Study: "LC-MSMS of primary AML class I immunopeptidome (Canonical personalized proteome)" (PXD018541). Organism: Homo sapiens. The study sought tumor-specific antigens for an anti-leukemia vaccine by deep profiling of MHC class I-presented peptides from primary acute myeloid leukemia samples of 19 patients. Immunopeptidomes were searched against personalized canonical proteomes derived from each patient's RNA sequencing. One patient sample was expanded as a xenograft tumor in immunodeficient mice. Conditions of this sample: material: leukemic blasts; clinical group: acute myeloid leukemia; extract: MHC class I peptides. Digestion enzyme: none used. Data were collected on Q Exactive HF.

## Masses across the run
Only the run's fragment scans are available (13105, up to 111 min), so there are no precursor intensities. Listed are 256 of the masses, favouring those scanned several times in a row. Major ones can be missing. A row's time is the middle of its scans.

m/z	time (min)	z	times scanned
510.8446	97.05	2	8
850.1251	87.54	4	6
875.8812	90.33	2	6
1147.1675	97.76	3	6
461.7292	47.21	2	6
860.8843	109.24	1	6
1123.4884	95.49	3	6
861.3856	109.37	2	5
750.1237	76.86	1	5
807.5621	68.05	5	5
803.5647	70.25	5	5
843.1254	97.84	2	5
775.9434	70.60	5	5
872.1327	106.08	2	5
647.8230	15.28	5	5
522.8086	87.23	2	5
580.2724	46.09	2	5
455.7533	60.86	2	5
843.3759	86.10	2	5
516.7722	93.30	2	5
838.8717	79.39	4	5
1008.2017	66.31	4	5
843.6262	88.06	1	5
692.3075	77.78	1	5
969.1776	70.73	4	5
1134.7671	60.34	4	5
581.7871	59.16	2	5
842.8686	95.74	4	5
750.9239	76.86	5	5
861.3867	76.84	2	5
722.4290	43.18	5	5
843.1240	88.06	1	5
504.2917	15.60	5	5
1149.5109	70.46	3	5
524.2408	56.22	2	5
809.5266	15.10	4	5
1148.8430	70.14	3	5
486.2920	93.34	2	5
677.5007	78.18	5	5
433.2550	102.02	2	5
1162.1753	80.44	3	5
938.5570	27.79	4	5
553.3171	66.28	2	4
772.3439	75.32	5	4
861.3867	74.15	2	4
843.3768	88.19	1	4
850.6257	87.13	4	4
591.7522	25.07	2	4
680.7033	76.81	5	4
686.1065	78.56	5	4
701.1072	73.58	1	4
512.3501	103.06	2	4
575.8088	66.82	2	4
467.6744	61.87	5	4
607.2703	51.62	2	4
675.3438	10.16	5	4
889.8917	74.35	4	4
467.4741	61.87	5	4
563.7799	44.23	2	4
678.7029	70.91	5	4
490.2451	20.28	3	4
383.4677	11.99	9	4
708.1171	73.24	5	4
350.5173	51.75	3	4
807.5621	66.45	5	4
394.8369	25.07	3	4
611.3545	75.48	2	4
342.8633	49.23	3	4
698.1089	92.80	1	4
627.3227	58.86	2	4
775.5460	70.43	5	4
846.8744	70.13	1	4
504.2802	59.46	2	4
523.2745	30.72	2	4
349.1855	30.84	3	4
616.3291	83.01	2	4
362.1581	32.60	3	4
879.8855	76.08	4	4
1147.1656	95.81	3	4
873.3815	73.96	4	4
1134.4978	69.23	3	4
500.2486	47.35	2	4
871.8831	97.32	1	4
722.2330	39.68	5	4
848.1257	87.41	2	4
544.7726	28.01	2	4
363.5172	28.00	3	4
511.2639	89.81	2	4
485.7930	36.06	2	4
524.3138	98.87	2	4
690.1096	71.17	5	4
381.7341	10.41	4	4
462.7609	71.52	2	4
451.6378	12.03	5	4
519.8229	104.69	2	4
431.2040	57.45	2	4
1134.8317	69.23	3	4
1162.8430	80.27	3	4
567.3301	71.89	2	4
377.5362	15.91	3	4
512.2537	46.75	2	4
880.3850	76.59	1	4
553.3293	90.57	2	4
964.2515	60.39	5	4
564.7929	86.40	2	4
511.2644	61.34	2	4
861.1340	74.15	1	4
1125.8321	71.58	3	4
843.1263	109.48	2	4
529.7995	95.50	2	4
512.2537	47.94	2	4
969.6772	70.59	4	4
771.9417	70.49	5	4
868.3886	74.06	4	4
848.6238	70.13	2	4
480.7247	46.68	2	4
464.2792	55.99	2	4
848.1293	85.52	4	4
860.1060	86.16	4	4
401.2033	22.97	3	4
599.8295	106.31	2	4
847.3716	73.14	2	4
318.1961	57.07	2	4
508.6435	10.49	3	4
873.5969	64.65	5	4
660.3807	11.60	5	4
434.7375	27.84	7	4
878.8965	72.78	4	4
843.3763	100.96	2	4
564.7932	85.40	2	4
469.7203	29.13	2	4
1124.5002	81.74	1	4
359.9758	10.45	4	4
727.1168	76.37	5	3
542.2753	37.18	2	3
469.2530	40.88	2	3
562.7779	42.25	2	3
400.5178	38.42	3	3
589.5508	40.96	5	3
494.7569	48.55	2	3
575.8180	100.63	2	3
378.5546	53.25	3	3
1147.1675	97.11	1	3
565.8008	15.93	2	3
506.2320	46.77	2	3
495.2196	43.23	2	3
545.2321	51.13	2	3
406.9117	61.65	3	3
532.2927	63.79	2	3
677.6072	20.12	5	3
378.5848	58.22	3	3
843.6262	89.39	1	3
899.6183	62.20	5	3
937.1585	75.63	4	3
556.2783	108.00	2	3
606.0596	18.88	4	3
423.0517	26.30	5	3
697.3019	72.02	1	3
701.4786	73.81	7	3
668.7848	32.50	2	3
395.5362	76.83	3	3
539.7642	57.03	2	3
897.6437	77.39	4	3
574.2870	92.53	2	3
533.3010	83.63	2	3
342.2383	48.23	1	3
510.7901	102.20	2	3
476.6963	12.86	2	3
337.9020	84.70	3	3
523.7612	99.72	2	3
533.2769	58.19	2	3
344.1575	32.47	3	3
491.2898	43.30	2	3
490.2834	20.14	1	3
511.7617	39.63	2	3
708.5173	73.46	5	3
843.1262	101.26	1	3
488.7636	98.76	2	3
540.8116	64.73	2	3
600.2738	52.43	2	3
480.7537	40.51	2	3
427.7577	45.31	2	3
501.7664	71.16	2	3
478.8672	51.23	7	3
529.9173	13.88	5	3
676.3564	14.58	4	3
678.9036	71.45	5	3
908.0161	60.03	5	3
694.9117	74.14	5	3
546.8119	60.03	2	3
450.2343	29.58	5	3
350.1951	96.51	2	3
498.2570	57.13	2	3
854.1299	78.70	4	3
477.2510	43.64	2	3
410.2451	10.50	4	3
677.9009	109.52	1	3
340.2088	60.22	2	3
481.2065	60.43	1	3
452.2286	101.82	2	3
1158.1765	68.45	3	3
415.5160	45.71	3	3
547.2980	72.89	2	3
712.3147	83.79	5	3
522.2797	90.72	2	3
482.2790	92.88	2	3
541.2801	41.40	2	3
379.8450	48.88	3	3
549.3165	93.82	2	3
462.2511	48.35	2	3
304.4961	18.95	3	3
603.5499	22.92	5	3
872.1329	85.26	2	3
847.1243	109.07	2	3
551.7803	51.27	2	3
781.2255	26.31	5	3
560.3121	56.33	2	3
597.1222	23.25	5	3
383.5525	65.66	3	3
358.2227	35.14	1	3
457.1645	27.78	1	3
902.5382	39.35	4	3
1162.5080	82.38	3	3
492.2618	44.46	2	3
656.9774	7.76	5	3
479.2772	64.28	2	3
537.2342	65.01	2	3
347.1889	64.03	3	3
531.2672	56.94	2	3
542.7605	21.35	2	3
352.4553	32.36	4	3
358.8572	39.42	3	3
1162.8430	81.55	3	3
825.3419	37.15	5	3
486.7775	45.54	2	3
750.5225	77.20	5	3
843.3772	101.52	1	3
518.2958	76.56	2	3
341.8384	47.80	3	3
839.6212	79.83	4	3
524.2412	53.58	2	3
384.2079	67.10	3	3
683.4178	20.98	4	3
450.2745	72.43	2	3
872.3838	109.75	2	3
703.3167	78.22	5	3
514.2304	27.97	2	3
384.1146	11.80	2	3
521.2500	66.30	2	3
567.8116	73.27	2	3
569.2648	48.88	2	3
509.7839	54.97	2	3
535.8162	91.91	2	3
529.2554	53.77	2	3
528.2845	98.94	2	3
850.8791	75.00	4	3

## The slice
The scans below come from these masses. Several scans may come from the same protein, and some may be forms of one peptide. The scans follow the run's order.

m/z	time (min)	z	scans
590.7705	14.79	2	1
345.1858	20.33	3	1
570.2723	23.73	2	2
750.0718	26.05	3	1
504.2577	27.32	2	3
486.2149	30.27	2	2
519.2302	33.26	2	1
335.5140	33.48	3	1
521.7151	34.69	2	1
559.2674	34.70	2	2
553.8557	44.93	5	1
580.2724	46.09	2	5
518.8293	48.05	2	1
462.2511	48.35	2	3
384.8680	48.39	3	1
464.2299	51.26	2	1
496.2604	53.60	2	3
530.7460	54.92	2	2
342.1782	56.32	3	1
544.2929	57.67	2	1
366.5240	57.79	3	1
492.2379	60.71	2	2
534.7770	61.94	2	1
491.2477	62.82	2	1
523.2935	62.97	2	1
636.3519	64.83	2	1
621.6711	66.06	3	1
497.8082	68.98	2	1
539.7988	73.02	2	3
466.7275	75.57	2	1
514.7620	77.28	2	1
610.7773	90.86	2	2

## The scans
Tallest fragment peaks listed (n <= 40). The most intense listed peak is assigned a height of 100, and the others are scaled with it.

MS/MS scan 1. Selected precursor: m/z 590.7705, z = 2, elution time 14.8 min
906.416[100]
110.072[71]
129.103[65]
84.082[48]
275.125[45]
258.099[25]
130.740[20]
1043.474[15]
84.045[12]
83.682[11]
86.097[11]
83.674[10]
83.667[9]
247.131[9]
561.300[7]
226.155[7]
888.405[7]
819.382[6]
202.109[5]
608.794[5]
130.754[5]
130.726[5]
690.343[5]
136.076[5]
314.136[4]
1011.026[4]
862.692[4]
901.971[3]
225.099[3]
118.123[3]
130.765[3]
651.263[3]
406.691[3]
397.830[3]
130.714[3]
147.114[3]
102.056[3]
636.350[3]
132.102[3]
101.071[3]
Rank 1: HHSEEGRDTL (confident)
Annotated peaks:
906.416[100] [y8]
110.072[71] [imm. H]
129.103[65] [?]
84.082[48] [?]
275.125[45] [b2]
258.099[25] [?]
130.740[20] [?]
1043.474[15] [y9]
84.045[12] [imm. E-H2O]
83.682[11] [?]
86.097[11] [imm. L/I]
83.674[10] [?]
83.667[9] [?]
247.131[9] [a2]
561.300[7] [y5]
226.155[7] [?]
888.405[7] [y8-H2O]
819.382[6] [y7]
202.109[5] [?]
608.794[5] [?]
130.754[5] [?]
130.726[5] [?]
690.343[5] [y6]
136.076[5] [?]
314.136[4] [?]
1011.026[4] [?]
862.692[4] [?]
901.971[3] [?]
225.099[3] [internal HS]
118.123[3] [?]
130.765[3] [?]
651.263[3] [?]
406.691[3] [?]
397.830[3] [?]
130.714[3] [?]
147.114[3] [?]
102.056[3] [imm. E]
636.350[3] [?]
132.102[3] [y1]
101.071[3] [?]

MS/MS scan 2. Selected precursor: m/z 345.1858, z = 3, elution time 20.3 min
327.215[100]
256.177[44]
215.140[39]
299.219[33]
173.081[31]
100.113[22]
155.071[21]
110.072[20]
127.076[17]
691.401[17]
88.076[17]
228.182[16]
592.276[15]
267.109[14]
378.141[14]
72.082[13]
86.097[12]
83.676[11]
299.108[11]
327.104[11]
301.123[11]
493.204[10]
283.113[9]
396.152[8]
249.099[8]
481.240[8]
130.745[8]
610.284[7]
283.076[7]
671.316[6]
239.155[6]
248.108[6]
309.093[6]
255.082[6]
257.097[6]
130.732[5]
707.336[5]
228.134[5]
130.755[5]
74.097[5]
Rank 1: RVAPEEHPV (confident)
Annotated peaks:
327.215[100] [b3]
256.177[44] [b2]
215.140[39] [y2]
299.219[33] [a3]
173.081[31] [?]
100.113[22] [?]
155.071[21] [?]
110.072[20] [imm. H]
127.076[17] [?]
691.401[17] [?]
88.076[17] [?]
228.182[16] [a2]
592.276[15] [y5-H2O]
267.109[14] [internal EH]
378.141[14] [internal EEH-H2O]
72.082[13] [imm. V]
86.097[12] [?]
83.676[11] [?]
299.108[11] [?]
327.104[11] [?]
301.123[11] [?]
493.204[10] [internal PEEH]
283.113[9] [?]
396.152[8] [internal EEH]
249.099[8] [internal EH-H2O]
481.240[8] [y4]
130.745[8] [?]
610.284[7] [y5]
283.076[7] [?]
671.316[6] [?]
239.155[6] [?]
248.108[6] [?]
309.093[6] [?]
255.082[6] [?]
257.097[6] [?]
130.732[5] [?]
707.336[5] [y6]
228.134[5] [?]
130.755[5] [?]
74.097[5] [?]

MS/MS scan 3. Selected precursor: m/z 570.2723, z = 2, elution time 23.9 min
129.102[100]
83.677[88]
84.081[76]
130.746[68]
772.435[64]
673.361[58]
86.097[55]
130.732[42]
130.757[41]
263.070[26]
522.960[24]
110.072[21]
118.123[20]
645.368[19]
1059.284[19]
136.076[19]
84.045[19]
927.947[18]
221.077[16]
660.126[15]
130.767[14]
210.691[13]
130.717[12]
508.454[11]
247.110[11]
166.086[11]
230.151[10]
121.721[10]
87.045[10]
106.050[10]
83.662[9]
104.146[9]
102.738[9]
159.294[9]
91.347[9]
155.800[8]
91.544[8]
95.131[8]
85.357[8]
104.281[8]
Rank 1: none found

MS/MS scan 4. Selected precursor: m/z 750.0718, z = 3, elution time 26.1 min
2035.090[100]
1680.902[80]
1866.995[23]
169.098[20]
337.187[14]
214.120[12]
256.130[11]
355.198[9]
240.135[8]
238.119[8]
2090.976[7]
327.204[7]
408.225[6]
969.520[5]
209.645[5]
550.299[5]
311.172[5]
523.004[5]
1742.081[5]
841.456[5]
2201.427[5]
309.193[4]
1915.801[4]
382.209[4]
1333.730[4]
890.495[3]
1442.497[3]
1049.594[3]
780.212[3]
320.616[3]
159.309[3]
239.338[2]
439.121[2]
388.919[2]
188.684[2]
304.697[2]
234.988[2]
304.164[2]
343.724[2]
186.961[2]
Rank 1: AAAPASVPAQAPKRTQAPTKASE (tentative)
Annotated peaks:
2035.090[100] [y20]
1680.902[80] [y16]
1866.995[23] [y18]
169.098[20] [internal AP]
337.187[14] [?]
214.120[12] [b3]
256.130[11] [internal PAS]
355.198[9] [internal PASV]
240.135[8] [internal AAP]
238.119[8] [internal PAS-H2O]
2090.976[7] [?]
327.204[7] [internal PTK]
408.225[6] [?]
969.520[5] [y19²⁺]
209.645[5] [?]
550.299[5] [b7-H2O]
311.172[5] [b4]
523.004[5] [?]
1742.081[5] [?]
841.456[5] [?]
2201.427[5] [?]
309.193[4] [internal PTK-H2O]
1915.801[4] [?]
382.209[4] [b5]
1333.730[4] [?]
890.495[3] [y17²⁺]
1442.497[3] [?]
1049.594[3] [?]
780.212[3] [?]
320.616[3] [?]
159.309[3] [?]
239.338[2] [?]
439.121[2] [?]
388.919[2] [?]
188.684[2] [?]
304.697[2] [?]
234.988[2] [?]
304.164[2] [?]
343.724[2] [?]
186.961[2] [?]

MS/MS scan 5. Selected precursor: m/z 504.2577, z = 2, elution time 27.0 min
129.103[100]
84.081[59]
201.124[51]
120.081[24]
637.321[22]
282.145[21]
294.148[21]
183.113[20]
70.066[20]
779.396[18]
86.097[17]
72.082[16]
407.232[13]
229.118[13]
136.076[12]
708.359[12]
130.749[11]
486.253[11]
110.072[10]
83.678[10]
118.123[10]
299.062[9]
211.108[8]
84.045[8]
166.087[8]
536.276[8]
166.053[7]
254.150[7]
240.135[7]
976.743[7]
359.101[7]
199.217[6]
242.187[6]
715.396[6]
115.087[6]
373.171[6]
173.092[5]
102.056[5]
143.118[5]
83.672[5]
Rank 1: EVAATEIKM(ox) (confident)
Annotated peaks:
129.103[100] [?]
84.081[59] [imm. K-NH3]
201.124[51] [a2]
120.081[24] [?]
637.321[22] [y5]
282.145[21] [b3-H2O]
294.148[21] [y2]
183.113[20] [?]
70.066[20] [?]
779.396[18] [y7]
86.097[17] [imm. L/I]
72.082[16] [imm. V]
407.232[13] [y3]
229.118[13] [b2]
136.076[12] [?]
708.359[12] [y6]
130.749[11] [?]
486.253[11] [?]
110.072[10] [?]
83.678[10] [?]
118.123[10] [?]
299.062[9] [?]
211.108[8] [b2-H2O]
84.045[8] [imm. E-H2O]
166.087[8] [?]
536.276[8] [y4]
166.053[7] [y1]
254.150[7] [?]
240.135[7] [?]
976.743[7] [?]
359.101[7] [?]
199.217[6] [?]
242.187[6] [?]
715.396[6] [y7-CH4SO]
115.087[6] [?]
373.171[6] [internal AATE]
173.092[5] [?]
102.056[5] [a1]
143.118[5] [?]
83.672[5] [?]

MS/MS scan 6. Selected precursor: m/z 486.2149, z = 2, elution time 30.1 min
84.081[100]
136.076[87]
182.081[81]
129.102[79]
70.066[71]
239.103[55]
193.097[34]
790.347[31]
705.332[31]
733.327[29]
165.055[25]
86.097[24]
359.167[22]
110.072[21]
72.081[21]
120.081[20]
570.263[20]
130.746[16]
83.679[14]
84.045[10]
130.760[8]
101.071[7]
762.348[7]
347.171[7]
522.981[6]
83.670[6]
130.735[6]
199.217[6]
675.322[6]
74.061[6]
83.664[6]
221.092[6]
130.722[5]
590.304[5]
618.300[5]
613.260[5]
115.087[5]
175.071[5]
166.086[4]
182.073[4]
Rank 1: DSRPGGYGY (confident)
Annotated peaks:
84.081[100] [?]
136.076[87] [imm. Y]
182.081[81] [y1]
129.102[79] [?]
70.066[71] [imm. P]
239.103[55] [y2]
193.097[34] [?]
790.347[31] [b8]
705.332[31] [a7]
733.327[29] [b7]
165.055[25] [?]
86.097[24] [?]
359.167[22] [b3]
110.072[21] [?]
72.081[21] [?]
120.081[20] [?]
570.263[20] [b6]
130.746[16] [?]
83.679[14] [?]
84.045[10] [?]
130.760[8] [?]
101.071[7] [?]
762.348[7] [a8]
347.171[7] [?]
522.981[6] [?]
83.670[6] [?]
130.735[6] [?]
199.217[6] [?]
675.322[6] [?]
74.061[6] [?]
83.664[6] [?]
221.092[6] [y2-H2O]
130.722[5] [?]
590.304[5] [?]
618.300[5] [?]
613.260[5] [y6]
115.087[5] [?]
175.071[5] [a2]
166.086[4] [?]
182.073[4] [?]

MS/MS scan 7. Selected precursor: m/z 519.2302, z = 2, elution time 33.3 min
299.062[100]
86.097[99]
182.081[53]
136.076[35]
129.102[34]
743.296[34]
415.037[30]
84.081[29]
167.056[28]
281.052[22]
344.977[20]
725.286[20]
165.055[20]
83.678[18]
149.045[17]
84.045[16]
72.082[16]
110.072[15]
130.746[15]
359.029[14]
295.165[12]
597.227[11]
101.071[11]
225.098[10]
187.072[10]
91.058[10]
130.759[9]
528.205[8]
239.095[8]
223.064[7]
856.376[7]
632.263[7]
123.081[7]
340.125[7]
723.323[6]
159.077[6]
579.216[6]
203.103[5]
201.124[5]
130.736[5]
Rank 1: SHDSTSQLY (confident)
Annotated peaks:
299.062[100] [?]
86.097[99] [imm. L/I]
182.081[53] [y1]
136.076[35] [imm. Y]
129.102[34] [?]
743.296[34] [b7]
415.037[30] [?]
84.081[29] [?]
167.056[28] [?]
281.052[22] [?]
344.977[20] [?]
725.286[20] [b7-H2O]
165.055[20] [?]
83.678[18] [?]
149.045[17] [?]
84.045[16] [imm. Q-NH3]
72.082[16] [?]
110.072[15] [imm. H]
130.746[15] [?]
359.029[14] [?]
295.165[12] [y2]
597.227[11] [b6-H2O]
101.071[11] [imm. Q]
225.098[10] [b2]
187.072[10] [?]
91.058[10] [?]
130.759[9] [?]
528.205[8] [b5]
239.095[8] [?]
223.064[7] [?]
856.376[7] [b8]
632.263[7] [?]
123.081[7] [?]
340.125[7] [b3]
723.323[6] [?]
159.077[6] [?]
579.216[6] [?]
203.103[5] [?]
201.124[5] [?]
130.736[5] [?]

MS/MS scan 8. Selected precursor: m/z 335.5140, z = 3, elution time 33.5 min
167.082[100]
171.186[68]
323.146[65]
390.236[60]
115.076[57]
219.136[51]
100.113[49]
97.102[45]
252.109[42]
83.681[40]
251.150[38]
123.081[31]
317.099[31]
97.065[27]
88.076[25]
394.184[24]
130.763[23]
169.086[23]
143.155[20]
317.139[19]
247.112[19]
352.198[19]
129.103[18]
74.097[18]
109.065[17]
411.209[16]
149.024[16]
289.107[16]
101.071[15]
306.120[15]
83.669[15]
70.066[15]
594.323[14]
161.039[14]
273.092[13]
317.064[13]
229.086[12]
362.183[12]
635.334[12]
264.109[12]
Rank 1: NHAAQLHTL (confident)
Annotated peaks:
167.082[100] [?]
171.186[68] [?]
323.146[65] [b3]
390.236[60] [?]
115.076[57] [?]
219.136[51] [?]
100.113[49] [?]
97.102[45] [?]
252.109[42] [b2]
83.681[40] [?]
251.150[38] [?]
123.081[31] [?]
317.099[31] [?]
97.065[27] [?]
88.076[25] [?]
394.184[24] [b4]
130.763[23] [?]
169.086[23] [?]
143.155[20] [?]
317.139[19] [?]
247.112[19] [?]
352.198[19] [y3-H2O]
129.103[18] [?]
74.097[18] [?]
109.065[17] [?]
411.209[16] [?]
149.024[16] [?]
289.107[16] [?]
101.071[15] [imm. Q]
306.120[15] [b3-NH3]
83.669[15] [?]
70.066[15] [?]
594.323[14] [y5-NH3]
161.039[14] [?]
273.092[13] [?]
317.064[13] [?]
229.086[12] [?]
362.183[12] [?]
635.334[12] [b6]
264.109[12] [?]

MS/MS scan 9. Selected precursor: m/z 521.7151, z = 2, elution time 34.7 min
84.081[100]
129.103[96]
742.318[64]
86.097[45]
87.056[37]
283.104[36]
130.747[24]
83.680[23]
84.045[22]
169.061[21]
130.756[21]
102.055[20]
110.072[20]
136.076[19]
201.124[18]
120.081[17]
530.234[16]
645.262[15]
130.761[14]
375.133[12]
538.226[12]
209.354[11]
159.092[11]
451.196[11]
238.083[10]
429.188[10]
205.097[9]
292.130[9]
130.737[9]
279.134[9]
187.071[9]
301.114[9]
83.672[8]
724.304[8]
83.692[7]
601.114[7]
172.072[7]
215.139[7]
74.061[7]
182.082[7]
Rank 1: EGNPDTHSW (confident)
Annotated peaks:
84.081[100] [?]
129.103[96] [?]
742.318[64] [y6]
86.097[45] [?]
87.056[37] [imm. N]
283.104[36] [b3-H2O]
130.747[24] [?]
83.680[23] [?]
84.045[22] [imm. E-H2O]
169.061[21] [b2-H2O]
130.756[21] [?]
102.055[20] [a1]
110.072[20] [imm. H]
136.076[19] [?]
201.124[18] [?]
120.081[17] [?]
530.234[16] [y4]
645.262[15] [y5]
130.761[14] [?]
375.133[12] [?]
538.226[12] [internal PDTHS]
209.354[11] [?]
159.092[11] [imm. W]
451.196[11] [internal PDTH]
238.083[10] [?]
429.188[10] [y3]
205.097[9] [y1]
292.130[9] [y2]
130.737[9] [?]
279.134[9] [?]
187.071[9] [b2]
301.114[9] [b3]
83.672[8] [?]
724.304[8] [y6-H2O]
83.692[7] [?]
601.114[7] [?]
172.072[7] [?]
215.139[7] [?]
74.061[7] [imm. T]
182.082[7] [?]

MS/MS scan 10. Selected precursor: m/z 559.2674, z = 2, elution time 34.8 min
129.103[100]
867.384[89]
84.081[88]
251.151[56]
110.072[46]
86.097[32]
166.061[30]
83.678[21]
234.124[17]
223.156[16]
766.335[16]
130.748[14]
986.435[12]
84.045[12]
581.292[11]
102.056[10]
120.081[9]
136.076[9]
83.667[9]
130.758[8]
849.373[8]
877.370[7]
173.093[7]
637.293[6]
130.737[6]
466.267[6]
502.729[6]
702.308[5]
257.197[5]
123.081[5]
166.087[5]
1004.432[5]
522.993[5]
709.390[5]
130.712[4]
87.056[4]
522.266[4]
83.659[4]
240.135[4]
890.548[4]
Rank 1: IHTEDRAEF (confident)
Annotated peaks:
129.103[100] [?]
867.384[89] [y7]
84.081[88] [?]
251.151[56] [b2]
110.072[46] [imm. H]
86.097[32] [imm. L/I]
166.061[30] [?]
83.678[21] [?]
234.124[17] [?]
223.156[16] [a2]
766.335[16] [y6]
130.748[14] [?]
986.435[12] [y8-H2O]
84.045[12] [imm. E-H2O]
581.292[11] [?]
102.056[10] [imm. E]
120.081[9] [imm. F]
136.076[9] [?]
83.667[9] [?]
130.758[8] [?]
849.373[8] [y7-H2O]
877.370[7] [?]
173.093[7] [?]
637.293[6] [y5]
130.737[6] [?]
466.267[6] [?]
502.729[6] [y8²⁺]
702.308[5] [?]
257.197[5] [?]
123.081[5] [?]
166.087[5] [y1]
1004.432[5] [y8]
522.993[5] [?]
709.390[5] [?]
130.712[4] [?]
87.056[4] [?]
522.266[4] [y4]
83.659[4] [?]
240.135[4] [?]
890.548[4] [?]

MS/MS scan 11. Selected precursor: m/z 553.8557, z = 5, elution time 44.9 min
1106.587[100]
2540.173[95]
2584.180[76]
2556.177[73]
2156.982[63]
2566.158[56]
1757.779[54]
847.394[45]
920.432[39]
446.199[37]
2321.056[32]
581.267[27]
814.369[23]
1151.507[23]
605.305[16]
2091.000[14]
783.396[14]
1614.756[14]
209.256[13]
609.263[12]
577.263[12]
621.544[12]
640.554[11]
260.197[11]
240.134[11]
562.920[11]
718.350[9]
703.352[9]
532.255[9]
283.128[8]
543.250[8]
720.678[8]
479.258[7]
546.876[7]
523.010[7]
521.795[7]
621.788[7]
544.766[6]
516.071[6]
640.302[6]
Rank 1: SSRDYPSSRDTRDYAPPPRDYTY (fairly confident)
Annotated peaks:
1106.587[100] [?]
2540.173[95] [?]
2584.180[76] [b22]
2556.177[73] [a22]
2156.982[63] [y18]
2566.158[56] [b22-H2O]
1757.779[54] [b15]
847.394[45] [?]
920.432[39] [?]
446.199[37] [b4]
2321.056[32] [?]
581.267[27] [a5]
814.369[23] [y6]
1151.507[23] [b10]
605.305[16] [?]
2091.000[14] [?]
783.396[14] [?]
1614.756[14] [y13]
209.256[13] [?]
609.263[12] [b5]
577.263[12] [y14³⁺]
621.544[12] [?]
640.554[11] [?]
260.197[11] [?]
240.134[11] [?]
562.920[11] [b14³⁺]
718.350[9] [?]
703.352[9] [?]
532.255[9] [?]
283.128[8] [y2]
543.250[8] [internal PSSRD]
720.678[8] [?]
479.258[7] [?]
546.876[7] [?]
523.010[7] [?]
521.795[7] [?]
621.788[7] [y10²⁺]
544.766[6] [?]
516.071[6] [?]
640.302[6] [?]

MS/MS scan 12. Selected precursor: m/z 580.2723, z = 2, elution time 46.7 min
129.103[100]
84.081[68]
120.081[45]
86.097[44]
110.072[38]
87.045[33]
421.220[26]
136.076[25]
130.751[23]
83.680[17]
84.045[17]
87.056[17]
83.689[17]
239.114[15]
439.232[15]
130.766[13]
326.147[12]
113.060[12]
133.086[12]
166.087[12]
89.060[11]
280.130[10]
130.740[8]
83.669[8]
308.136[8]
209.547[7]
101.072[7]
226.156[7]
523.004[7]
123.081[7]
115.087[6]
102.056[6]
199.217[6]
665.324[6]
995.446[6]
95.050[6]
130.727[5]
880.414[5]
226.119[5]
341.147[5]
Rank 1: THSIPENTNF (confident)
Annotated peaks:
129.103[100] [?]
84.081[68] [?]
120.081[45] [imm. F]
86.097[44] [imm. L/I]
110.072[38] [imm. H]
87.045[33] [?]
421.220[26] [b4-H2O]
136.076[25] [?]
130.751[23] [?]
83.680[17] [?]
84.045[17] [imm. E-H2O]
87.056[17] [imm. N]
83.689[17] [?]
239.114[15] [b2]
439.232[15] [b4]
130.766[13] [?]
326.147[12] [b3]
113.060[12] [?]
133.086[12] [?]
166.087[12] [y1]
89.060[11] [?]
280.130[10] [y2]
130.740[8] [?]
83.669[8] [?]
308.136[8] [b3-H2O]
209.547[7] [?]
101.072[7] [?]
226.156[7] [?]
523.004[7] [?]
123.081[7] [?]
115.087[6] [?]
102.056[6] [imm. E]
199.217[6] [?]
665.324[6] [b6]
995.446[6] [?]
95.050[6] [?]
130.727[5] [?]
880.414[5] [b8]
226.119[5] [?]
341.147[5] [internal PEN]

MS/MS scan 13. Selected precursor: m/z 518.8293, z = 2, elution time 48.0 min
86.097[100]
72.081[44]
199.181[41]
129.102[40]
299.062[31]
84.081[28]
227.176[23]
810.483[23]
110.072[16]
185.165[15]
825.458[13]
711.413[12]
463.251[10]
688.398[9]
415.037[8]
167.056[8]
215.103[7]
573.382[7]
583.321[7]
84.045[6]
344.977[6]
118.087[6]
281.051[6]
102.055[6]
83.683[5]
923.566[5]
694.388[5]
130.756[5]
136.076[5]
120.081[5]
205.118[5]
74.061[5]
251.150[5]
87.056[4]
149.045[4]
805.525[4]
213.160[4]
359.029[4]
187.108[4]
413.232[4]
Rank 1: ILVKHLTNV (confident)
Annotated peaks:
86.097[100] [imm. L/I]
72.081[44] [imm. V]
199.181[41] [a2]
129.102[40] [?]
299.062[31] [?]
84.081[28] [imm. K-NH3]
227.176[23] [b2]
810.483[23] [y7]
110.072[16] [imm. H]
185.165[15] [internal LV-CO]
825.458[13] [?]
711.413[12] [y6]
463.251[10] [?]
688.398[9] [?]
415.037[8] [?]
167.056[8] [?]
215.103[7] [y2-NH3]
573.382[7] [b5-H2O]
583.321[7] [y5]
84.045[6] [?]
344.977[6] [?]
118.087[6] [y1]
281.051[6] [?]
102.055[6] [?]
83.683[5] [?]
923.566[5] [y8]
694.388[5] [y6-NH3]
130.756[5] [?]
136.076[5] [?]
120.081[5] [?]
205.118[5] [?]
74.061[5] [imm. T]
251.150[5] [internal HL]
87.056[4] [imm. N]
149.045[4] [?]
805.525[4] [b7]
213.160[4] [internal LV]
359.029[4] [?]
187.108[4] [?]
413.232[4] [?]

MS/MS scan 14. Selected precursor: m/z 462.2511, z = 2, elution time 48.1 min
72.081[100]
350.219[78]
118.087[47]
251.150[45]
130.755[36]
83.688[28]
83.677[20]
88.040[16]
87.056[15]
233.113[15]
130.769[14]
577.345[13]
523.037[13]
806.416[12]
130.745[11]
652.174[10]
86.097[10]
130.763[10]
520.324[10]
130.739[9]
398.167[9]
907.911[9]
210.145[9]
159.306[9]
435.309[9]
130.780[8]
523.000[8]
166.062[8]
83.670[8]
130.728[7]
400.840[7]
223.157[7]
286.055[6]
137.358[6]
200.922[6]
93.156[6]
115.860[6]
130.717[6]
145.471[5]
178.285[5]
Rank 1: IHVIGGNDV (confident)
Annotated peaks:
72.081[100] [imm. V]
350.219[78] [b3]
118.087[47] [y1]
251.150[45] [b2]
130.755[36] [?]
83.688[28] [?]
83.677[20] [?]
88.040[16] [imm. D]
87.056[15] [imm. N]
233.113[15] [y2]
130.769[14] [?]
577.345[13] [b6]
523.037[13] [?]
806.416[12] [b8]
130.745[11] [?]
652.174[10] [?]
86.097[10] [imm. L/I]
130.763[10] [?]
520.324[10] [b5]
130.739[9] [?]
398.167[9] [?]
907.911[9] [?]
210.145[9] [?]
159.306[9] [?]
435.309[9] [?]
130.780[8] [?]
523.000[8] [?]
166.062[8] [?]
83.670[8] [?]
130.728[7] [?]
400.840[7] [?]
223.157[7] [a2]
286.055[6] [?]
137.358[6] [?]
200.922[6] [?]
93.156[6] [?]
115.860[6] [?]
130.717[6] [?]
145.471[5] [?]
178.285[5] [?]

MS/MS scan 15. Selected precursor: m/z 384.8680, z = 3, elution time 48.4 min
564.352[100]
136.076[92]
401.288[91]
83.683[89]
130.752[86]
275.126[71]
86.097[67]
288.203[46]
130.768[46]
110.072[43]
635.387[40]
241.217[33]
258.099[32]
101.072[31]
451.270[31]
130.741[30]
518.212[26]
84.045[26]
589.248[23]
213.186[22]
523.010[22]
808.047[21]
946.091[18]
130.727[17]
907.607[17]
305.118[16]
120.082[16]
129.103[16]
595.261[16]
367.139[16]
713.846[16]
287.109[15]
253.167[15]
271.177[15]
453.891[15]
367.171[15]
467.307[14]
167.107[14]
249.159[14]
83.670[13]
Rank 1: HHQDAYIRI (confident)
Annotated peaks:
564.352[100] [y4]
136.076[92] [imm. Y]
401.288[91] [y3]
83.683[89] [?]
130.752[86] [?]
275.126[71] [b2]
86.097[67] [imm. L/I]
288.203[46] [y2]
130.768[46] [?]
110.072[43] [imm. H]
635.387[40] [y5]
241.217[33] [?]
258.099[32] [?]
101.072[31] [imm. Q]
451.270[31] [?]
130.741[30] [?]
518.212[26] [b4]
84.045[26] [imm. Q-NH3]
589.248[23] [b5]
213.186[22] [?]
523.010[22] [?]
808.047[21] [?]
946.091[18] [?]
130.727[17] [?]
907.607[17] [?]
305.118[16] [?]
120.082[16] [?]
129.103[16] [?]
595.261[16] [?]
367.139[16] [?]
713.846[16] [?]
287.109[15] [?]
253.167[15] [?]
271.177[15] [y2-NH3]
453.891[15] [?]
367.171[15] [?]
467.307[14] [?]
167.107[14] [?]
249.159[14] [?]
83.670[13] [?]

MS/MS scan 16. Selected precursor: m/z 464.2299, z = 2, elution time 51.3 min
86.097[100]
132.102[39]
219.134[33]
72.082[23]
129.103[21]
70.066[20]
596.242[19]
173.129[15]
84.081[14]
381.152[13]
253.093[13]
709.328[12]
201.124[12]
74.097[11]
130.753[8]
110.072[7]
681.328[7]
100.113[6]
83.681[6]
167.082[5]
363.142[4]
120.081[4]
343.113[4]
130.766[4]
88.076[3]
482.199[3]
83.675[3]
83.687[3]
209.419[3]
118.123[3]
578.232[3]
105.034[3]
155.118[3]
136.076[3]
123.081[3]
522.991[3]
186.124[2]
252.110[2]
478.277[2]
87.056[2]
Rank 1: DHQTGGLSI (confident)
Annotated peaks:
86.097[100] [imm. L/I]
132.102[39] [y1]
219.134[33] [y2]
72.082[23] [?]
129.103[21] [?]
70.066[20] [?]
596.242[19] [b6]
173.129[15] [?]
84.081[14] [?]
381.152[13] [b3]
253.093[13] [b2]
709.328[12] [b7]
201.124[12] [y2-H2O]
74.097[11] [?]
130.753[8] [?]
110.072[7] [imm. H]
681.328[7] [a7]
100.113[6] [?]
83.681[6] [?]
167.082[5] [?]
363.142[4] [b3-H2O]
120.081[4] [?]
343.113[4] [?]
130.766[4] [?]
88.076[3] [?]
482.199[3] [b4]
83.675[3] [?]
83.687[3] [?]
209.419[3] [?]
118.123[3] [?]
578.232[3] [b6-H2O]
105.034[3] [?]
155.118[3] [?]
136.076[3] [?]
123.081[3] [?]
522.991[3] [?]
186.124[2] [?]
252.110[2] [?]
478.277[2] [?]
87.056[2] [?]

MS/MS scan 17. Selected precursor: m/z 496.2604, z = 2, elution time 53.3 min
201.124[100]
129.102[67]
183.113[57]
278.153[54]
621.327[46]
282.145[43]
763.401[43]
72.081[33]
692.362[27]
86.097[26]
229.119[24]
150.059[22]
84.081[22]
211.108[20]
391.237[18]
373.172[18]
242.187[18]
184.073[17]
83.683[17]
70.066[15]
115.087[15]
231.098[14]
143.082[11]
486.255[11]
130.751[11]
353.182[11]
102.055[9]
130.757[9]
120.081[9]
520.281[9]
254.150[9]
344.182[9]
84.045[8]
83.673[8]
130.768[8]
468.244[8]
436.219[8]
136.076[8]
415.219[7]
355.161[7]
Compared with scan 5, the neutral mass is about 15.99 Da lighter. Recurring here: that scan's b2. Shifted by that mass: that scan's y1 to 150.059, y2 to 278.153, y3 to 391.237, y4 to 520.281, y5 to 621.327.
Rank 1: EVAATEIKM (confident)
Annotated peaks:
201.124[100] [a2]
129.102[67] [?]
183.113[57] [?]
278.153[54] [y2]
621.327[46] [y5]
282.145[43] [b3-H2O]
763.401[43] [y7]
72.081[33] [imm. V]
692.362[27] [y6]
86.097[26] [imm. L/I]
229.119[24] [b2]
150.059[22] [y1]
84.081[22] [imm. K-NH3]
211.108[20] [b2-H2O]
391.237[18] [y3]
373.172[18] [internal AATE]
242.187[18] [internal IK]
184.073[17] [?]
83.683[17] [?]
70.066[15] [?]
115.087[15] [internal AA-CO]
231.098[14] [internal TE]
143.082[11] [internal AA]
486.255[11] [?]
130.751[11] [?]
353.182[11] [b4-H2O]
102.055[9] [a1]
130.757[9] [?]
120.081[9] [?]
520.281[9] [y4]
254.150[9] [?]
344.182[9] [internal TEI]
84.045[8] [imm. E-H2O]
83.673[8] [?]
130.768[8] [?]
468.244[8] [?]
436.219[8] [?]
136.076[8] [?]
415.219[7] [internal ATEI]
355.161[7] [?]

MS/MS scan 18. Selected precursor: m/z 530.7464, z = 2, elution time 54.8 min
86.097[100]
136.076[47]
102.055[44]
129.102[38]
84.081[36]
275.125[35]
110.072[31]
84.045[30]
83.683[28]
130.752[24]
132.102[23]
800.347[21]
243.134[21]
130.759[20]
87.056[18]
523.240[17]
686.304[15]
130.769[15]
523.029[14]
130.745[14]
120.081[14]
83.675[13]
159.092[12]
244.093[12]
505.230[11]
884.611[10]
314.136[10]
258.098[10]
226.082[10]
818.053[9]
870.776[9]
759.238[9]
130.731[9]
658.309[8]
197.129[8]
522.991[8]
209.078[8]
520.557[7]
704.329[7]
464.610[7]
Rank 1: HHTFYNEL (fairly confident)
Annotated peaks:
86.097[100] [imm. L/I]
136.076[47] [imm. Y]
102.055[44] [imm. E]
129.102[38] [?]
84.081[36] [?]
275.125[35] [b2]
110.072[31] [imm. H]
84.045[30] [imm. E-H2O]
83.683[28] [?]
130.752[24] [?]
132.102[23] [y1]
800.347[21] [b6]
243.134[21] [y2-H2O]
130.759[20] [?]
87.056[18] [imm. N]
523.240[17] [b4]
686.304[15] [b5]
130.769[15] [?]
523.029[14] [?]
130.745[14] [?]
120.081[14] [imm. F]
83.675[13] [?]
159.092[12] [?]
244.093[12] [internal NE]
505.230[11] [b4-H2O]
884.611[10] [?]
314.136[10] [?]
258.098[10] [?]
226.082[10] [internal NE-H2O]
818.053[9] [?]
870.776[9] [?]
759.238[9] [?]
130.731[9] [?]
658.309[8] [a5]
197.129[8] [?]
522.991[8] [?]
209.078[8] [?]
520.557[7] [?]
704.329[7] [?]
464.610[7] [?]

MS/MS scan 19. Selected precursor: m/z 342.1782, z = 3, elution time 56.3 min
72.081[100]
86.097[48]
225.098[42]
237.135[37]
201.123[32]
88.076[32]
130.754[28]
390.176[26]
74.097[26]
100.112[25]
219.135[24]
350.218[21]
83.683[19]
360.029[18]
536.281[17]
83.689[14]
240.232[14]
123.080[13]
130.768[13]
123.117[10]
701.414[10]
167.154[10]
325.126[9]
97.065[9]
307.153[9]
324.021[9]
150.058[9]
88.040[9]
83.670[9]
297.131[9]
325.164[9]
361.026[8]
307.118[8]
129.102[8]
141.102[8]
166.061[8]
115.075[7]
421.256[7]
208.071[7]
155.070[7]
Rank 1: VHIADVSHF (confident)
Annotated peaks:
72.081[100] [imm. V]
86.097[48] [imm. L/I]
225.098[42] [?]
237.135[37] [b2]
201.123[32] [?]
88.076[32] [?]
130.754[28] [?]
390.176[26] [y3]
74.097[26] [?]
100.112[25] [?]
219.135[24] [?]
350.218[21] [b3]
83.683[19] [?]
360.029[18] [?]
536.281[17] [b5]
83.689[14] [?]
240.232[14] [?]
123.080[13] [?]
130.768[13] [?]
123.117[10] [?]
701.414[10] [?]
167.154[10] [?]
325.126[9] [?]
97.065[9] [?]
307.153[9] [?]
324.021[9] [?]
150.058[9] [?]
88.040[9] [imm. D]
83.670[9] [?]
297.131[9] [?]
325.164[9] [?]
361.026[8] [?]
307.118[8] [?]
129.102[8] [?]
141.102[8] [?]
166.061[8] [?]
115.075[7] [?]
421.256[7] [b4]
208.071[7] [?]
155.070[7] [?]

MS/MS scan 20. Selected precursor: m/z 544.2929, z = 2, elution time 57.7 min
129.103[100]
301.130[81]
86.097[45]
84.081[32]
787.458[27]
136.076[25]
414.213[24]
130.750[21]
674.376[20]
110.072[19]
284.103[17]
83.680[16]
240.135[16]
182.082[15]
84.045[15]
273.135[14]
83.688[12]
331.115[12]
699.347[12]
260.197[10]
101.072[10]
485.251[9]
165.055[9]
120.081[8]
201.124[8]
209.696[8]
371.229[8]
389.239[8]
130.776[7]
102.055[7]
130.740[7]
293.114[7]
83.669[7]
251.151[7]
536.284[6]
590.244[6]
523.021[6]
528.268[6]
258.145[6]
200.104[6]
Rank 1: YHIAVDEKL (confident)
Annotated peaks:
129.103[100] [?]
301.130[81] [b2]
86.097[45] [imm. L/I]
84.081[32] [imm. K-NH3]
787.458[27] [y7]
136.076[25] [imm. Y]
414.213[24] [b3]
130.750[21] [?]
674.376[20] [y6]
110.072[19] [imm. H]
284.103[17] [?]
83.680[16] [?]
240.135[16] [internal EK-H2O]
182.082[15] [?]
84.045[15] [imm. E-H2O]
273.135[14] [a2]
83.688[12] [?]
331.115[12] [?]
699.347[12] [b6]
260.197[10] [y2]
101.072[10] [?]
485.251[9] [b4]
165.055[9] [?]
120.081[8] [?]
201.124[8] [?]
209.696[8] [?]
371.229[8] [y3-H2O]
389.239[8] [y3]
130.776[7] [?]
102.055[7] [imm. E]
130.740[7] [?]
293.114[7] [?]
83.669[7] [?]
251.151[7] [internal HI]
536.284[6] [?]
590.244[6] [?]
523.021[6] [?]
528.268[6] [?]
258.145[6] [internal EK]
200.104[6] [?]

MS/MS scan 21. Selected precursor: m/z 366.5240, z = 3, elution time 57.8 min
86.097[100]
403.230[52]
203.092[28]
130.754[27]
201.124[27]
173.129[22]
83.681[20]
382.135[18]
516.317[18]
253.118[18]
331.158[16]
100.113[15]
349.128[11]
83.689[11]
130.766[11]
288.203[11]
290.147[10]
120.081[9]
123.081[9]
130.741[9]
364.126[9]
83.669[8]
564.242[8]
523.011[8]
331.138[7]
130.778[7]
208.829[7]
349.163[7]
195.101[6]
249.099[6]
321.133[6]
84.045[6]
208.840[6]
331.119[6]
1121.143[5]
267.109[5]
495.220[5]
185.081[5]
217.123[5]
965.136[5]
Rank 1: EHDISLDRI (confident)
Annotated peaks:
86.097[100] [imm. L/I]
403.230[52] [y3]
203.092[28] [?]
130.754[27] [?]
201.124[27] [internal IS]
173.129[22] [internal IS-CO]
83.681[20] [?]
382.135[18] [b3]
516.317[18] [y4]
253.118[18] [?]
331.158[16] [?]
100.113[15] [?]
349.128[11] [?]
83.689[11] [?]
130.766[11] [?]
288.203[11] [y2]
290.147[10] [?]
120.081[9] [?]
123.081[9] [?]
130.741[9] [?]
364.126[9] [b3-H2O]
83.669[8] [?]
564.242[8] [b5-H2O]
523.011[8] [?]
331.138[7] [?]
130.778[7] [?]
208.829[7] [?]
349.163[7] [?]
195.101[6] [?]
249.099[6] [b2-H2O]
321.133[6] [?]
84.045[6] [imm. E-H2O]
208.840[6] [?]
331.119[6] [?]
1121.143[5] [?]
267.109[5] [b2]
495.220[5] [b4]
185.081[5] [?]
217.123[5] [?]
965.136[5] [?]

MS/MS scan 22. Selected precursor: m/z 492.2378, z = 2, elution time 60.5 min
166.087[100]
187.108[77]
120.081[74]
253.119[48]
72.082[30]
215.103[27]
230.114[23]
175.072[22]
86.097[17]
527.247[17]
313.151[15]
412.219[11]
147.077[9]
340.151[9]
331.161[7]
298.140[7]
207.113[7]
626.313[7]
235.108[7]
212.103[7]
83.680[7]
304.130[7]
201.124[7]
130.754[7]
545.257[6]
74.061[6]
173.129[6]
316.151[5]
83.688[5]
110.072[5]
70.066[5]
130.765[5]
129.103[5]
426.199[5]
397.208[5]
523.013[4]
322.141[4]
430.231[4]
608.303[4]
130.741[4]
Rank 1: DVTQTVSSF (confident)
Annotated peaks:
166.087[100] [y1]
187.108[77] [a2]
120.081[74] [imm. F]
253.119[48] [y2]
72.082[30] [imm. V]
215.103[27] [b2]
230.114[23] [internal TQ]
175.072[22] [internal SS]
86.097[17] [?]
527.247[17] [b5-H2O]
313.151[15] [internal TQT-H2O]
412.219[11] [?]
147.077[9] [internal SS-CO]
340.151[9] [y3]
331.161[7] [internal TQT]
298.140[7] [b3-H2O]
207.113[7] [?]
626.313[7] [b6-H2O]
235.108[7] [y2-H2O]
212.103[7] [internal TQ-H2O]
83.680[7] [?]
304.130[7] [?]
201.124[7] [internal VT]
130.754[7] [?]
545.257[6] [b5]
74.061[6] [imm. T]
173.129[6] [internal VT-CO]
316.151[5] [b3]
83.688[5] [?]
110.072[5] [?]
70.066[5] [?]
130.765[5] [?]
129.103[5] [?]
426.199[5] [b4-H2O]
397.208[5] [?]
523.013[4] [?]
322.141[4] [y3-H2O]
430.231[4] [internal VTQT]
608.303[4] [?]
130.741[4] [?]

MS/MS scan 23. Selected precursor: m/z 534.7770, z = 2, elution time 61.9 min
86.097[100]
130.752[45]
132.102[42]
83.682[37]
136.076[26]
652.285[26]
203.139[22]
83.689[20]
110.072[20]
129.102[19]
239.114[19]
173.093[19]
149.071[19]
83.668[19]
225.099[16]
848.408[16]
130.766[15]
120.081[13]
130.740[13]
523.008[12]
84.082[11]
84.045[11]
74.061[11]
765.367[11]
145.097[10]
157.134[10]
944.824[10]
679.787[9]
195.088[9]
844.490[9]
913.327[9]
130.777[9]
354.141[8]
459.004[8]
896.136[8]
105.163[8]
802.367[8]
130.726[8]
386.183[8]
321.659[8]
Rank 1: THFHELTAL (confident)
Annotated peaks:
86.097[100] [imm. L/I]
130.752[45] [?]
132.102[42] [y1]
83.682[37] [?]
136.076[26] [?]
652.285[26] [b5]
203.139[22] [y2]
83.689[20] [?]
110.072[20] [imm. H]
129.102[19] [?]
239.114[19] [b2]
173.093[19] [internal TA]
149.071[19] [?]
83.668[19] [?]
225.099[16] [?]
848.408[16] [b7-H2O]
130.766[15] [?]
120.081[13] [imm. F]
130.740[13] [?]
523.008[12] [?]
84.082[11] [?]
84.045[11] [imm. E-H2O]
74.061[11] [a1]
765.367[11] [b6]
145.097[10] [internal TA-CO]
157.134[10] [?]
944.824[10] [?]
679.787[9] [?]
195.088[9] [?]
844.490[9] [?]
913.327[9] [?]
130.777[9] [?]
354.141[8] [?]
459.004[8] [?]
896.136[8] [?]
105.163[8] [?]
802.367[8] [?]
130.726[8] [?]
386.183[8] [b3]
321.659[8] [?]

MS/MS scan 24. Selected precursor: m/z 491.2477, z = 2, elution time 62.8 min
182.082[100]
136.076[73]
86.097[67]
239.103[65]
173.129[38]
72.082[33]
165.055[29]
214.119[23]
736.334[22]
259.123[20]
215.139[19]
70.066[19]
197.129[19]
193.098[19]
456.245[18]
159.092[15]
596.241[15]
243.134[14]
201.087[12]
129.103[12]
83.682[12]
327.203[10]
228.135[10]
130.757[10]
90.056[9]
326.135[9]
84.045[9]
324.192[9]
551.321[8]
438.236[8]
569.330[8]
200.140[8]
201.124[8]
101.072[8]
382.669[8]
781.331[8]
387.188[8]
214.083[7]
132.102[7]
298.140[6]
Rank 1: EIVNISSGY (confident)
Annotated peaks:
182.082[100] [y1]
136.076[73] [imm. Y]
86.097[67] [imm. L/I]
239.103[65] [y2]
173.129[38] [internal IS-CO]
72.082[33] [imm. V]
165.055[29] [?]
214.119[23] [internal VN]
736.334[22] [?]
259.123[20] [?]
215.139[19] [a2]
70.066[19] [?]
197.129[19] [?]
193.098[19] [?]
456.245[18] [b4]
159.092[15] [?]
596.241[15] [?]
243.134[14] [b2]
201.087[12] [?]
129.103[12] [?]
83.682[12] [?]
327.203[10] [internal IVN]
228.135[10] [internal NI]
130.757[10] [?]
90.056[9] [?]
326.135[9] [y3]
84.045[9] [imm. E-H2O]
324.192[9] [b3-H2O]
551.321[8] [b5-H2O]
438.236[8] [b4-H2O]
569.330[8] [b5]
200.140[8] [internal NI-CO]
201.124[8] [internal IS]
101.072[8] [?]
382.669[8] [?]
781.331[8] [?]
387.188[8] [?]
214.083[7] [?]
132.102[7] [?]
298.140[6] [?]

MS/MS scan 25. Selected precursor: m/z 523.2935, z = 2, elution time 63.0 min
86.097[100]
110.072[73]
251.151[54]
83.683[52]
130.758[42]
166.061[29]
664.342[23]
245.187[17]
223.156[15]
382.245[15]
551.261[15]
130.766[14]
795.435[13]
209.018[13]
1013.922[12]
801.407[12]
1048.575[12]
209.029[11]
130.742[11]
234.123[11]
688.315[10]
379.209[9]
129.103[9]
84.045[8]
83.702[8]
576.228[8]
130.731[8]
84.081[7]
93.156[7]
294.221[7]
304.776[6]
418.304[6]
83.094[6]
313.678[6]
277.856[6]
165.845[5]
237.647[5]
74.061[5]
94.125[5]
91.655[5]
Rank 1: IHQDGIHIL (confident)
Annotated peaks:
86.097[100] [imm. L/I]
110.072[73] [imm. H]
251.151[54] [b2]
83.683[52] [?]
130.758[42] [?]
166.061[29] [?]
664.342[23] [b6]
245.187[17] [y2]
223.156[15] [a2]
382.245[15] [y3]
551.261[15] [b5]
130.766[14] [?]
795.435[13] [y7]
209.018[13] [?]
1013.922[12] [?]
801.407[12] [b7]
1048.575[12] [?]
209.029[11] [?]
130.742[11] [?]
234.123[11] [?]
688.315[10] [?]
379.209[9] [b3]
129.103[9] [?]
84.045[8] [imm. Q-NH3]
83.702[8] [?]
576.228[8] [?]
130.731[8] [?]
84.081[7] [?]
93.156[7] [?]
294.221[7] [?]
304.776[6] [?]
418.304[6] [?]
83.094[6] [?]
313.678[6] [?]
277.856[6] [?]
165.845[5] [?]
237.647[5] [?]
74.061[5] [?]
94.125[5] [?]
91.655[5] [?]

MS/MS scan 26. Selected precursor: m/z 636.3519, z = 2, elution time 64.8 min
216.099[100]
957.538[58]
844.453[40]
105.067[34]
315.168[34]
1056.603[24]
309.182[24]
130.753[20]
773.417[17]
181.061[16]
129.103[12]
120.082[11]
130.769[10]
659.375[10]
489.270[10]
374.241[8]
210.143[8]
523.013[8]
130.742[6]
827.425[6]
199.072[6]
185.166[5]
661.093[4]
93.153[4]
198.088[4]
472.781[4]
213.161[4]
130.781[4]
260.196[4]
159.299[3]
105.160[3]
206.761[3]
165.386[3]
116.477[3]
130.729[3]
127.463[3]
Rank 1: SQVLANGLDNKL (confident)
Annotated peaks:
216.099[100] [b2]
957.538[58] [y9]
844.453[40] [y8]
105.067[34] [?]
315.168[34] [b3]
1056.603[24] [y10]
309.182[24] [?]
130.753[20] [?]
773.417[17] [y7]
181.061[16] [?]
129.103[12] [?]
120.082[11] [?]
130.769[10] [?]
659.375[10] [y6]
489.270[10] [y4]
374.241[8] [y3]
210.143[8] [?]
523.013[8] [?]
130.742[6] [?]
827.425[6] [y8-NH3]
199.072[6] [b2-NH3]
185.166[5] [internal VL-CO]
661.093[4] [?]
93.153[4] [?]
198.088[4] [b2-H2O]
472.781[4] [?]
213.161[4] [internal VL]
130.781[4] [?]
260.196[4] [y2]
159.299[3] [?]
105.160[3] [?]
206.761[3] [?]
165.386[3] [?]
116.477[3] [?]
130.729[3] [?]
127.463[3] [?]

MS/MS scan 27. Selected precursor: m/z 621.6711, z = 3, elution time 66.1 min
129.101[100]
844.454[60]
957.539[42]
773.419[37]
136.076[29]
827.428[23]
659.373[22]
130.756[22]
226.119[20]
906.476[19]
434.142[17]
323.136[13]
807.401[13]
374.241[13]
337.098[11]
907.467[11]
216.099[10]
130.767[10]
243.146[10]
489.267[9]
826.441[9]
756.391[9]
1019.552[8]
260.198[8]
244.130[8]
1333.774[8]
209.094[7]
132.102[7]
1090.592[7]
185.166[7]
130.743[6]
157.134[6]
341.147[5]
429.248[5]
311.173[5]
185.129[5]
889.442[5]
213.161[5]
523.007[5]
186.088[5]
Relative to scan 26, this peptide measures about 591.30 Da heavier. Recurring here: scan 26's y2, y3, y4, y6, y7, y8 and y9. Moved by the same mass: that scan's b2 to 807.401 (b7 here), b3 to 906.476 (b8 here).
Rank 1: KDGKYSQVLANGLDNKL (confident)
Annotated peaks:
129.101[100] [?]
844.454[60] [y8]
957.539[42] [y9]
773.419[37] [y7]
136.076[29] [imm. Y]
827.428[23] [y8-NH3]
659.373[22] [y6]
130.756[22] [?]
226.119[20] [b2-H2O]
906.476[19] [b8]
434.142[17] [?]
323.136[13] [?]
807.401[13] [b7]
374.241[13] [y3]
337.098[11] [?]
907.467[11] [?]
216.099[10] [internal SQ]
130.767[10] [?]
243.146[10] [internal NK]
489.267[9] [y4]
826.441[9] [y8-H2O]
756.391[9] [y7-NH3]
1019.552[8] [b9]
260.198[8] [y2]
244.130[8] [b2]
1333.774[8] [?]
209.094[7] [?]
132.102[7] [y1]
1090.592[7] [b10]
185.166[7] [internal VL-CO]
130.743[6] [?]
157.134[6] [internal LA-CO]
341.147[5] [?]
429.248[5] [b4]
311.173[5] [?]
185.129[5] [internal LA]
889.442[5] [b8-NH3]
213.161[5] [internal VL]
523.007[5] [?]
186.088[5] [internal AN]

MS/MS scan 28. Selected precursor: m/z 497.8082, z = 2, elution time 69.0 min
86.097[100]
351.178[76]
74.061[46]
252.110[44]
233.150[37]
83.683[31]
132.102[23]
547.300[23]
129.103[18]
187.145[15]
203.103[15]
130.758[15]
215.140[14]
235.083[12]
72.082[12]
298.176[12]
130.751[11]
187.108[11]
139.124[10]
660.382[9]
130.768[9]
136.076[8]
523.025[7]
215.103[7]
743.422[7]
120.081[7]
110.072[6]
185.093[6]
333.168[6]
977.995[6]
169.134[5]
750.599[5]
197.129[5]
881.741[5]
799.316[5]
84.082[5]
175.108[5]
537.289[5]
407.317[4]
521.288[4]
Rank 1: NHGVLKITI (tentative)
Annotated peaks:
86.097[100] [imm. L/I]
351.178[76] [?]
74.061[46] [imm. T]
252.110[44] [b2]
233.150[37] [y2]
83.683[31] [?]
132.102[23] [y1]
547.300[23] [?]
129.103[18] [?]
187.145[15] [?]
203.103[15] [?]
130.758[15] [?]
215.140[14] [y2-H2O]
235.083[12] [b2-NH3]
72.082[12] [imm. V]
298.176[12] [?]
130.751[11] [?]
187.108[11] [?]
139.124[10] [?]
660.382[9] [?]
130.768[9] [?]
136.076[8] [?]
523.025[7] [?]
215.103[7] [?]
743.422[7] [?]
120.081[7] [?]
110.072[6] [imm. H]
185.093[6] [?]
333.168[6] [?]
977.995[6] [?]
169.134[5] [?]
750.599[5] [?]
197.129[5] [?]
881.741[5] [?]
799.316[5] [?]
84.082[5] [imm. K-NH3]
175.108[5] [?]
537.289[5] [?]
407.317[4] [?]
521.288[4] [b5]

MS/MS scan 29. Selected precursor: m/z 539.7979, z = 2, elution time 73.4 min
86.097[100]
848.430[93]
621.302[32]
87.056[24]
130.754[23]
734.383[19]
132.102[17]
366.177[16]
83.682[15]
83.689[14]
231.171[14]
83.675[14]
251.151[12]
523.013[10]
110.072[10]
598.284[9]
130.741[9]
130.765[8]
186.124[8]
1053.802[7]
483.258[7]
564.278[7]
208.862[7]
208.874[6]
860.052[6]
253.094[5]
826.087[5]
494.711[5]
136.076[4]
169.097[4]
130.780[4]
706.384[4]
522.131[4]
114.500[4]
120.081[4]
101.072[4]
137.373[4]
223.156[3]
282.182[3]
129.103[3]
Rank 1: IHDPTGLNVL (confident)
Annotated peaks:
86.097[100] [imm. L/I]
848.430[93] [b8]
621.302[32] [b6]
87.056[24] [imm. N]
130.754[23] [?]
734.383[19] [b7]
132.102[17] [y1]
366.177[16] [b3]
83.682[15] [?]
83.689[14] [?]
231.171[14] [y2]
83.675[14] [?]
251.151[12] [b2]
523.013[10] [?]
110.072[10] [imm. H]
598.284[9] [?]
130.741[9] [?]
130.765[8] [?]
186.124[8] [?]
1053.802[7] [?]
483.258[7] [y9²⁺]
564.278[7] [b5]
208.862[7] [?]
208.874[6] [?]
860.052[6] [?]
253.094[5] [internal HD]
826.087[5] [?]
494.711[5] [?]
136.076[4] [?]
169.097[4] [?]
130.780[4] [?]
706.384[4] [?]
522.131[4] [?]
114.500[4] [?]
120.081[4] [?]
101.072[4] [?]
137.373[4] [?]
223.156[3] [a2]
282.182[3] [?]
129.103[3] [?]

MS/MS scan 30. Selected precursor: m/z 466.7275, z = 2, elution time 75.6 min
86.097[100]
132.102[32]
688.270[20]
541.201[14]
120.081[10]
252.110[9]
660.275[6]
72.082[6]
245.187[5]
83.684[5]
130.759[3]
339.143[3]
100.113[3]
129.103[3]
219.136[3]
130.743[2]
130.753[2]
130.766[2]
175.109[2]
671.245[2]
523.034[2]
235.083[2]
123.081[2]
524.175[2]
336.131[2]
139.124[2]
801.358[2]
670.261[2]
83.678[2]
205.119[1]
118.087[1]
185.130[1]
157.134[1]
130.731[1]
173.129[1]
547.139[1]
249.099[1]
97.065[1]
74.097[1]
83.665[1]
Rank 1: NHSSDFLL (confident)
Annotated peaks:
86.097[100] [imm. L/I]
132.102[32] [y1]
688.270[20] [b6]
541.201[14] [b5]
120.081[10] [imm. F]
252.110[9] [b2]
660.275[6] [a6]
72.082[6] [?]
245.187[5] [y2]
83.684[5] [?]
130.759[3] [?]
339.143[3] [b3]
100.113[3] [?]
129.103[3] [?]
219.136[3] [?]
130.743[2] [?]
130.753[2] [?]
130.766[2] [?]
175.109[2] [?]
671.245[2] [b6-NH3]
523.034[2] [?]
235.083[2] [b2-NH3]
123.081[2] [?]
524.175[2] [b5-NH3]
336.131[2] [?]
139.124[2] [?]
801.358[2] [b7]
670.261[2] [b6-H2O]
83.678[2] [?]
205.119[1] [?]
118.087[1] [?]
185.130[1] [?]
157.134[1] [?]
130.731[1] [?]
173.129[1] [?]
547.139[1] [?]
249.099[1] [?]
97.065[1] [?]
74.097[1] [?]
83.665[1] [?]

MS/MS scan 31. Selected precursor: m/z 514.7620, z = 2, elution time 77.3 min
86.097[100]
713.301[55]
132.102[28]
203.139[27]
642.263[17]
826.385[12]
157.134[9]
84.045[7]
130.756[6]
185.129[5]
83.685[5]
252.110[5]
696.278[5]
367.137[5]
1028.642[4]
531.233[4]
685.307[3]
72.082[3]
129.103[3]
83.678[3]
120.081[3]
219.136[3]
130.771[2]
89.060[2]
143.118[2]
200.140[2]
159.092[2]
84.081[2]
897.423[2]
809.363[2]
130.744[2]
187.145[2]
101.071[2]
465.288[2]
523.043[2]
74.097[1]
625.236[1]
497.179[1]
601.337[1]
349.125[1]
Rank 1: NHDFQALAL (confident)
Annotated peaks:
86.097[100] [imm. L/I]
713.301[55] [b6]
132.102[28] [y1]
203.139[27] [y2]
642.263[17] [b5]
826.385[12] [b7]
157.134[9] [?]
84.045[7] [imm. Q-NH3]
130.756[6] [?]
185.129[5] [y2-H2O]
83.685[5] [?]
252.110[5] [b2]
696.278[5] [b6-NH3]
367.137[5] [b3]
1028.642[4] [?]
531.233[4] [?]
685.307[3] [a6]
72.082[3] [?]
129.103[3] [?]
83.678[3] [?]
120.081[3] [imm. F]
219.136[3] [?]
130.771[2] [?]
89.060[2] [?]
143.118[2] [?]
200.140[2] [?]
159.092[2] [?]
84.081[2] [?]
897.423[2] [b8]
809.363[2] [b7-NH3]
130.744[2] [?]
187.145[2] [?]
101.071[2] [imm. Q]
465.288[2] [?]
523.043[2] [?]
74.097[1] [?]
625.236[1] [b5-NH3]
497.179[1] [b4-NH3]
601.337[1] [?]
349.125[1] [b3-H2O]

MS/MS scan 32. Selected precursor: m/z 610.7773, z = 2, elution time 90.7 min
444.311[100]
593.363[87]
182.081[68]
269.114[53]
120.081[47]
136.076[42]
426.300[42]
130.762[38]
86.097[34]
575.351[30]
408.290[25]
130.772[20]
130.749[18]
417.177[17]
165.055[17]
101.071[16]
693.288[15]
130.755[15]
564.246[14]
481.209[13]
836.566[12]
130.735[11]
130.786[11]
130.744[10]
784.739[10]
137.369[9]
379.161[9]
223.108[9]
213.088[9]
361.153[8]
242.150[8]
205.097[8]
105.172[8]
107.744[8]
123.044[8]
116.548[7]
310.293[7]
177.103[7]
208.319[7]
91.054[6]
Rank 1: unassigned

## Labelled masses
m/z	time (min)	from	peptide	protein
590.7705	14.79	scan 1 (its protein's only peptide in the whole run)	HHSEEGRDTL	PJA2 (rests on one peptide)
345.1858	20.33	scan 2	RVAPEEHPV	ACTG1 (or a close relative)
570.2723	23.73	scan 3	unknown	-
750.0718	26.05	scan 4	AAAPASVPAQAPKRTQAPTKASE (uncertain)	RPL29, if the peptide is right
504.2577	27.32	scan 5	EVAATEIKM(ox)	HNRNPM
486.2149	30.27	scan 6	DSRPGGYGY	RBM3
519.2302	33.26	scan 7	SHDSTSQLY	LBR
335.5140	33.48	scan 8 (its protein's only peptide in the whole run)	NHAAQLHTL	MAU2 (rests on one peptide)
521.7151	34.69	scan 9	EGNPDTHSW	UBAP2L
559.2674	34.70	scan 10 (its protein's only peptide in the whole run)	IHTEDRAEF	AHR (rests on one peptide)
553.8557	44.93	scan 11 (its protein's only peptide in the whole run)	SSRDYPSSRDTRDYAPPPRDYTY	RBMX (or a close relative) (rests on one peptide)
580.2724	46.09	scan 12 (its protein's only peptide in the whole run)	THSIPENTNF	SMAD2 (rests on one peptide)
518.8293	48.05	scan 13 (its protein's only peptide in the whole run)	ILVKHLTNV	ARHGAP10 (rests on one peptide)
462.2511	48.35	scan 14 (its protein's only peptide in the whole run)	IHVIGGNDV	PARP14 (rests on one peptide)
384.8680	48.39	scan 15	HHQDAYIRI	ELMO1
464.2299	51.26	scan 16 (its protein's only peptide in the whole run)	DHQTGGLSI	UBN1 (rests on one peptide)
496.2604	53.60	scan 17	EVAATEIKM	HNRNPM
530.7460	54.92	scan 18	HHTFYNEL	ACTG1 (or a close relative)
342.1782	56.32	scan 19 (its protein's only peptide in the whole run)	VHIADVSHF	DIS3 (rests on one peptide)
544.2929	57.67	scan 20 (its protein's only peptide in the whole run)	YHIAVDEKL	WDR81 (rests on one peptide)
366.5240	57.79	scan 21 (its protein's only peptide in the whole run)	EHDISLDRI	SYMPK (rests on one peptide)
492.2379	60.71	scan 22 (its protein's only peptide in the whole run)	DVTQTVSSF	CFAP97 (rests on one peptide)
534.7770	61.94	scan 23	THFHELTAL	MSH2
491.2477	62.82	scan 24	EIVNISSGY	MSH2
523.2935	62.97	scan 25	IHQDGIHIL	OGT
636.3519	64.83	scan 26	SQVLANGLDNKL	RPS18
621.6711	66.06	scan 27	KDGKYSQVLANGLDNKL	RPS18
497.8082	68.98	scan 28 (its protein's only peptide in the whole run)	NHGVLKITI (uncertain)	ARV1, if the peptide is right (rests on one peptide)
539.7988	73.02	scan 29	IHDPTGLNVL	STAB1
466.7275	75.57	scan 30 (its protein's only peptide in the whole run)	NHSSDFLL	MED4 (rests on one peptide)
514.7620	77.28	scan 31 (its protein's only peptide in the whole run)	NHDFQALAL	PUM1 (or a close relative) (rests on one peptide)
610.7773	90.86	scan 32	unknown	-

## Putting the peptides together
- Scans 2 and 18: 2 peptides of Actin, cytoplasmic 2 (ACTG1, P63261). These scans cover residues 87-103 of its 375 residues. Each could also come from a close relative.
- Scans 23 and 24: 2 peptides of DNA mismatch repair protein Msh2 (MSH2, P43246). These scans cover residues 580-588 and 782-790 of its 934 residues.
- Scans 26 and 27: 2 peptides of Small ribosomal subunit protein uS13 (RPS18, P62269). These scans cover residues 91-107 of its 152 residues.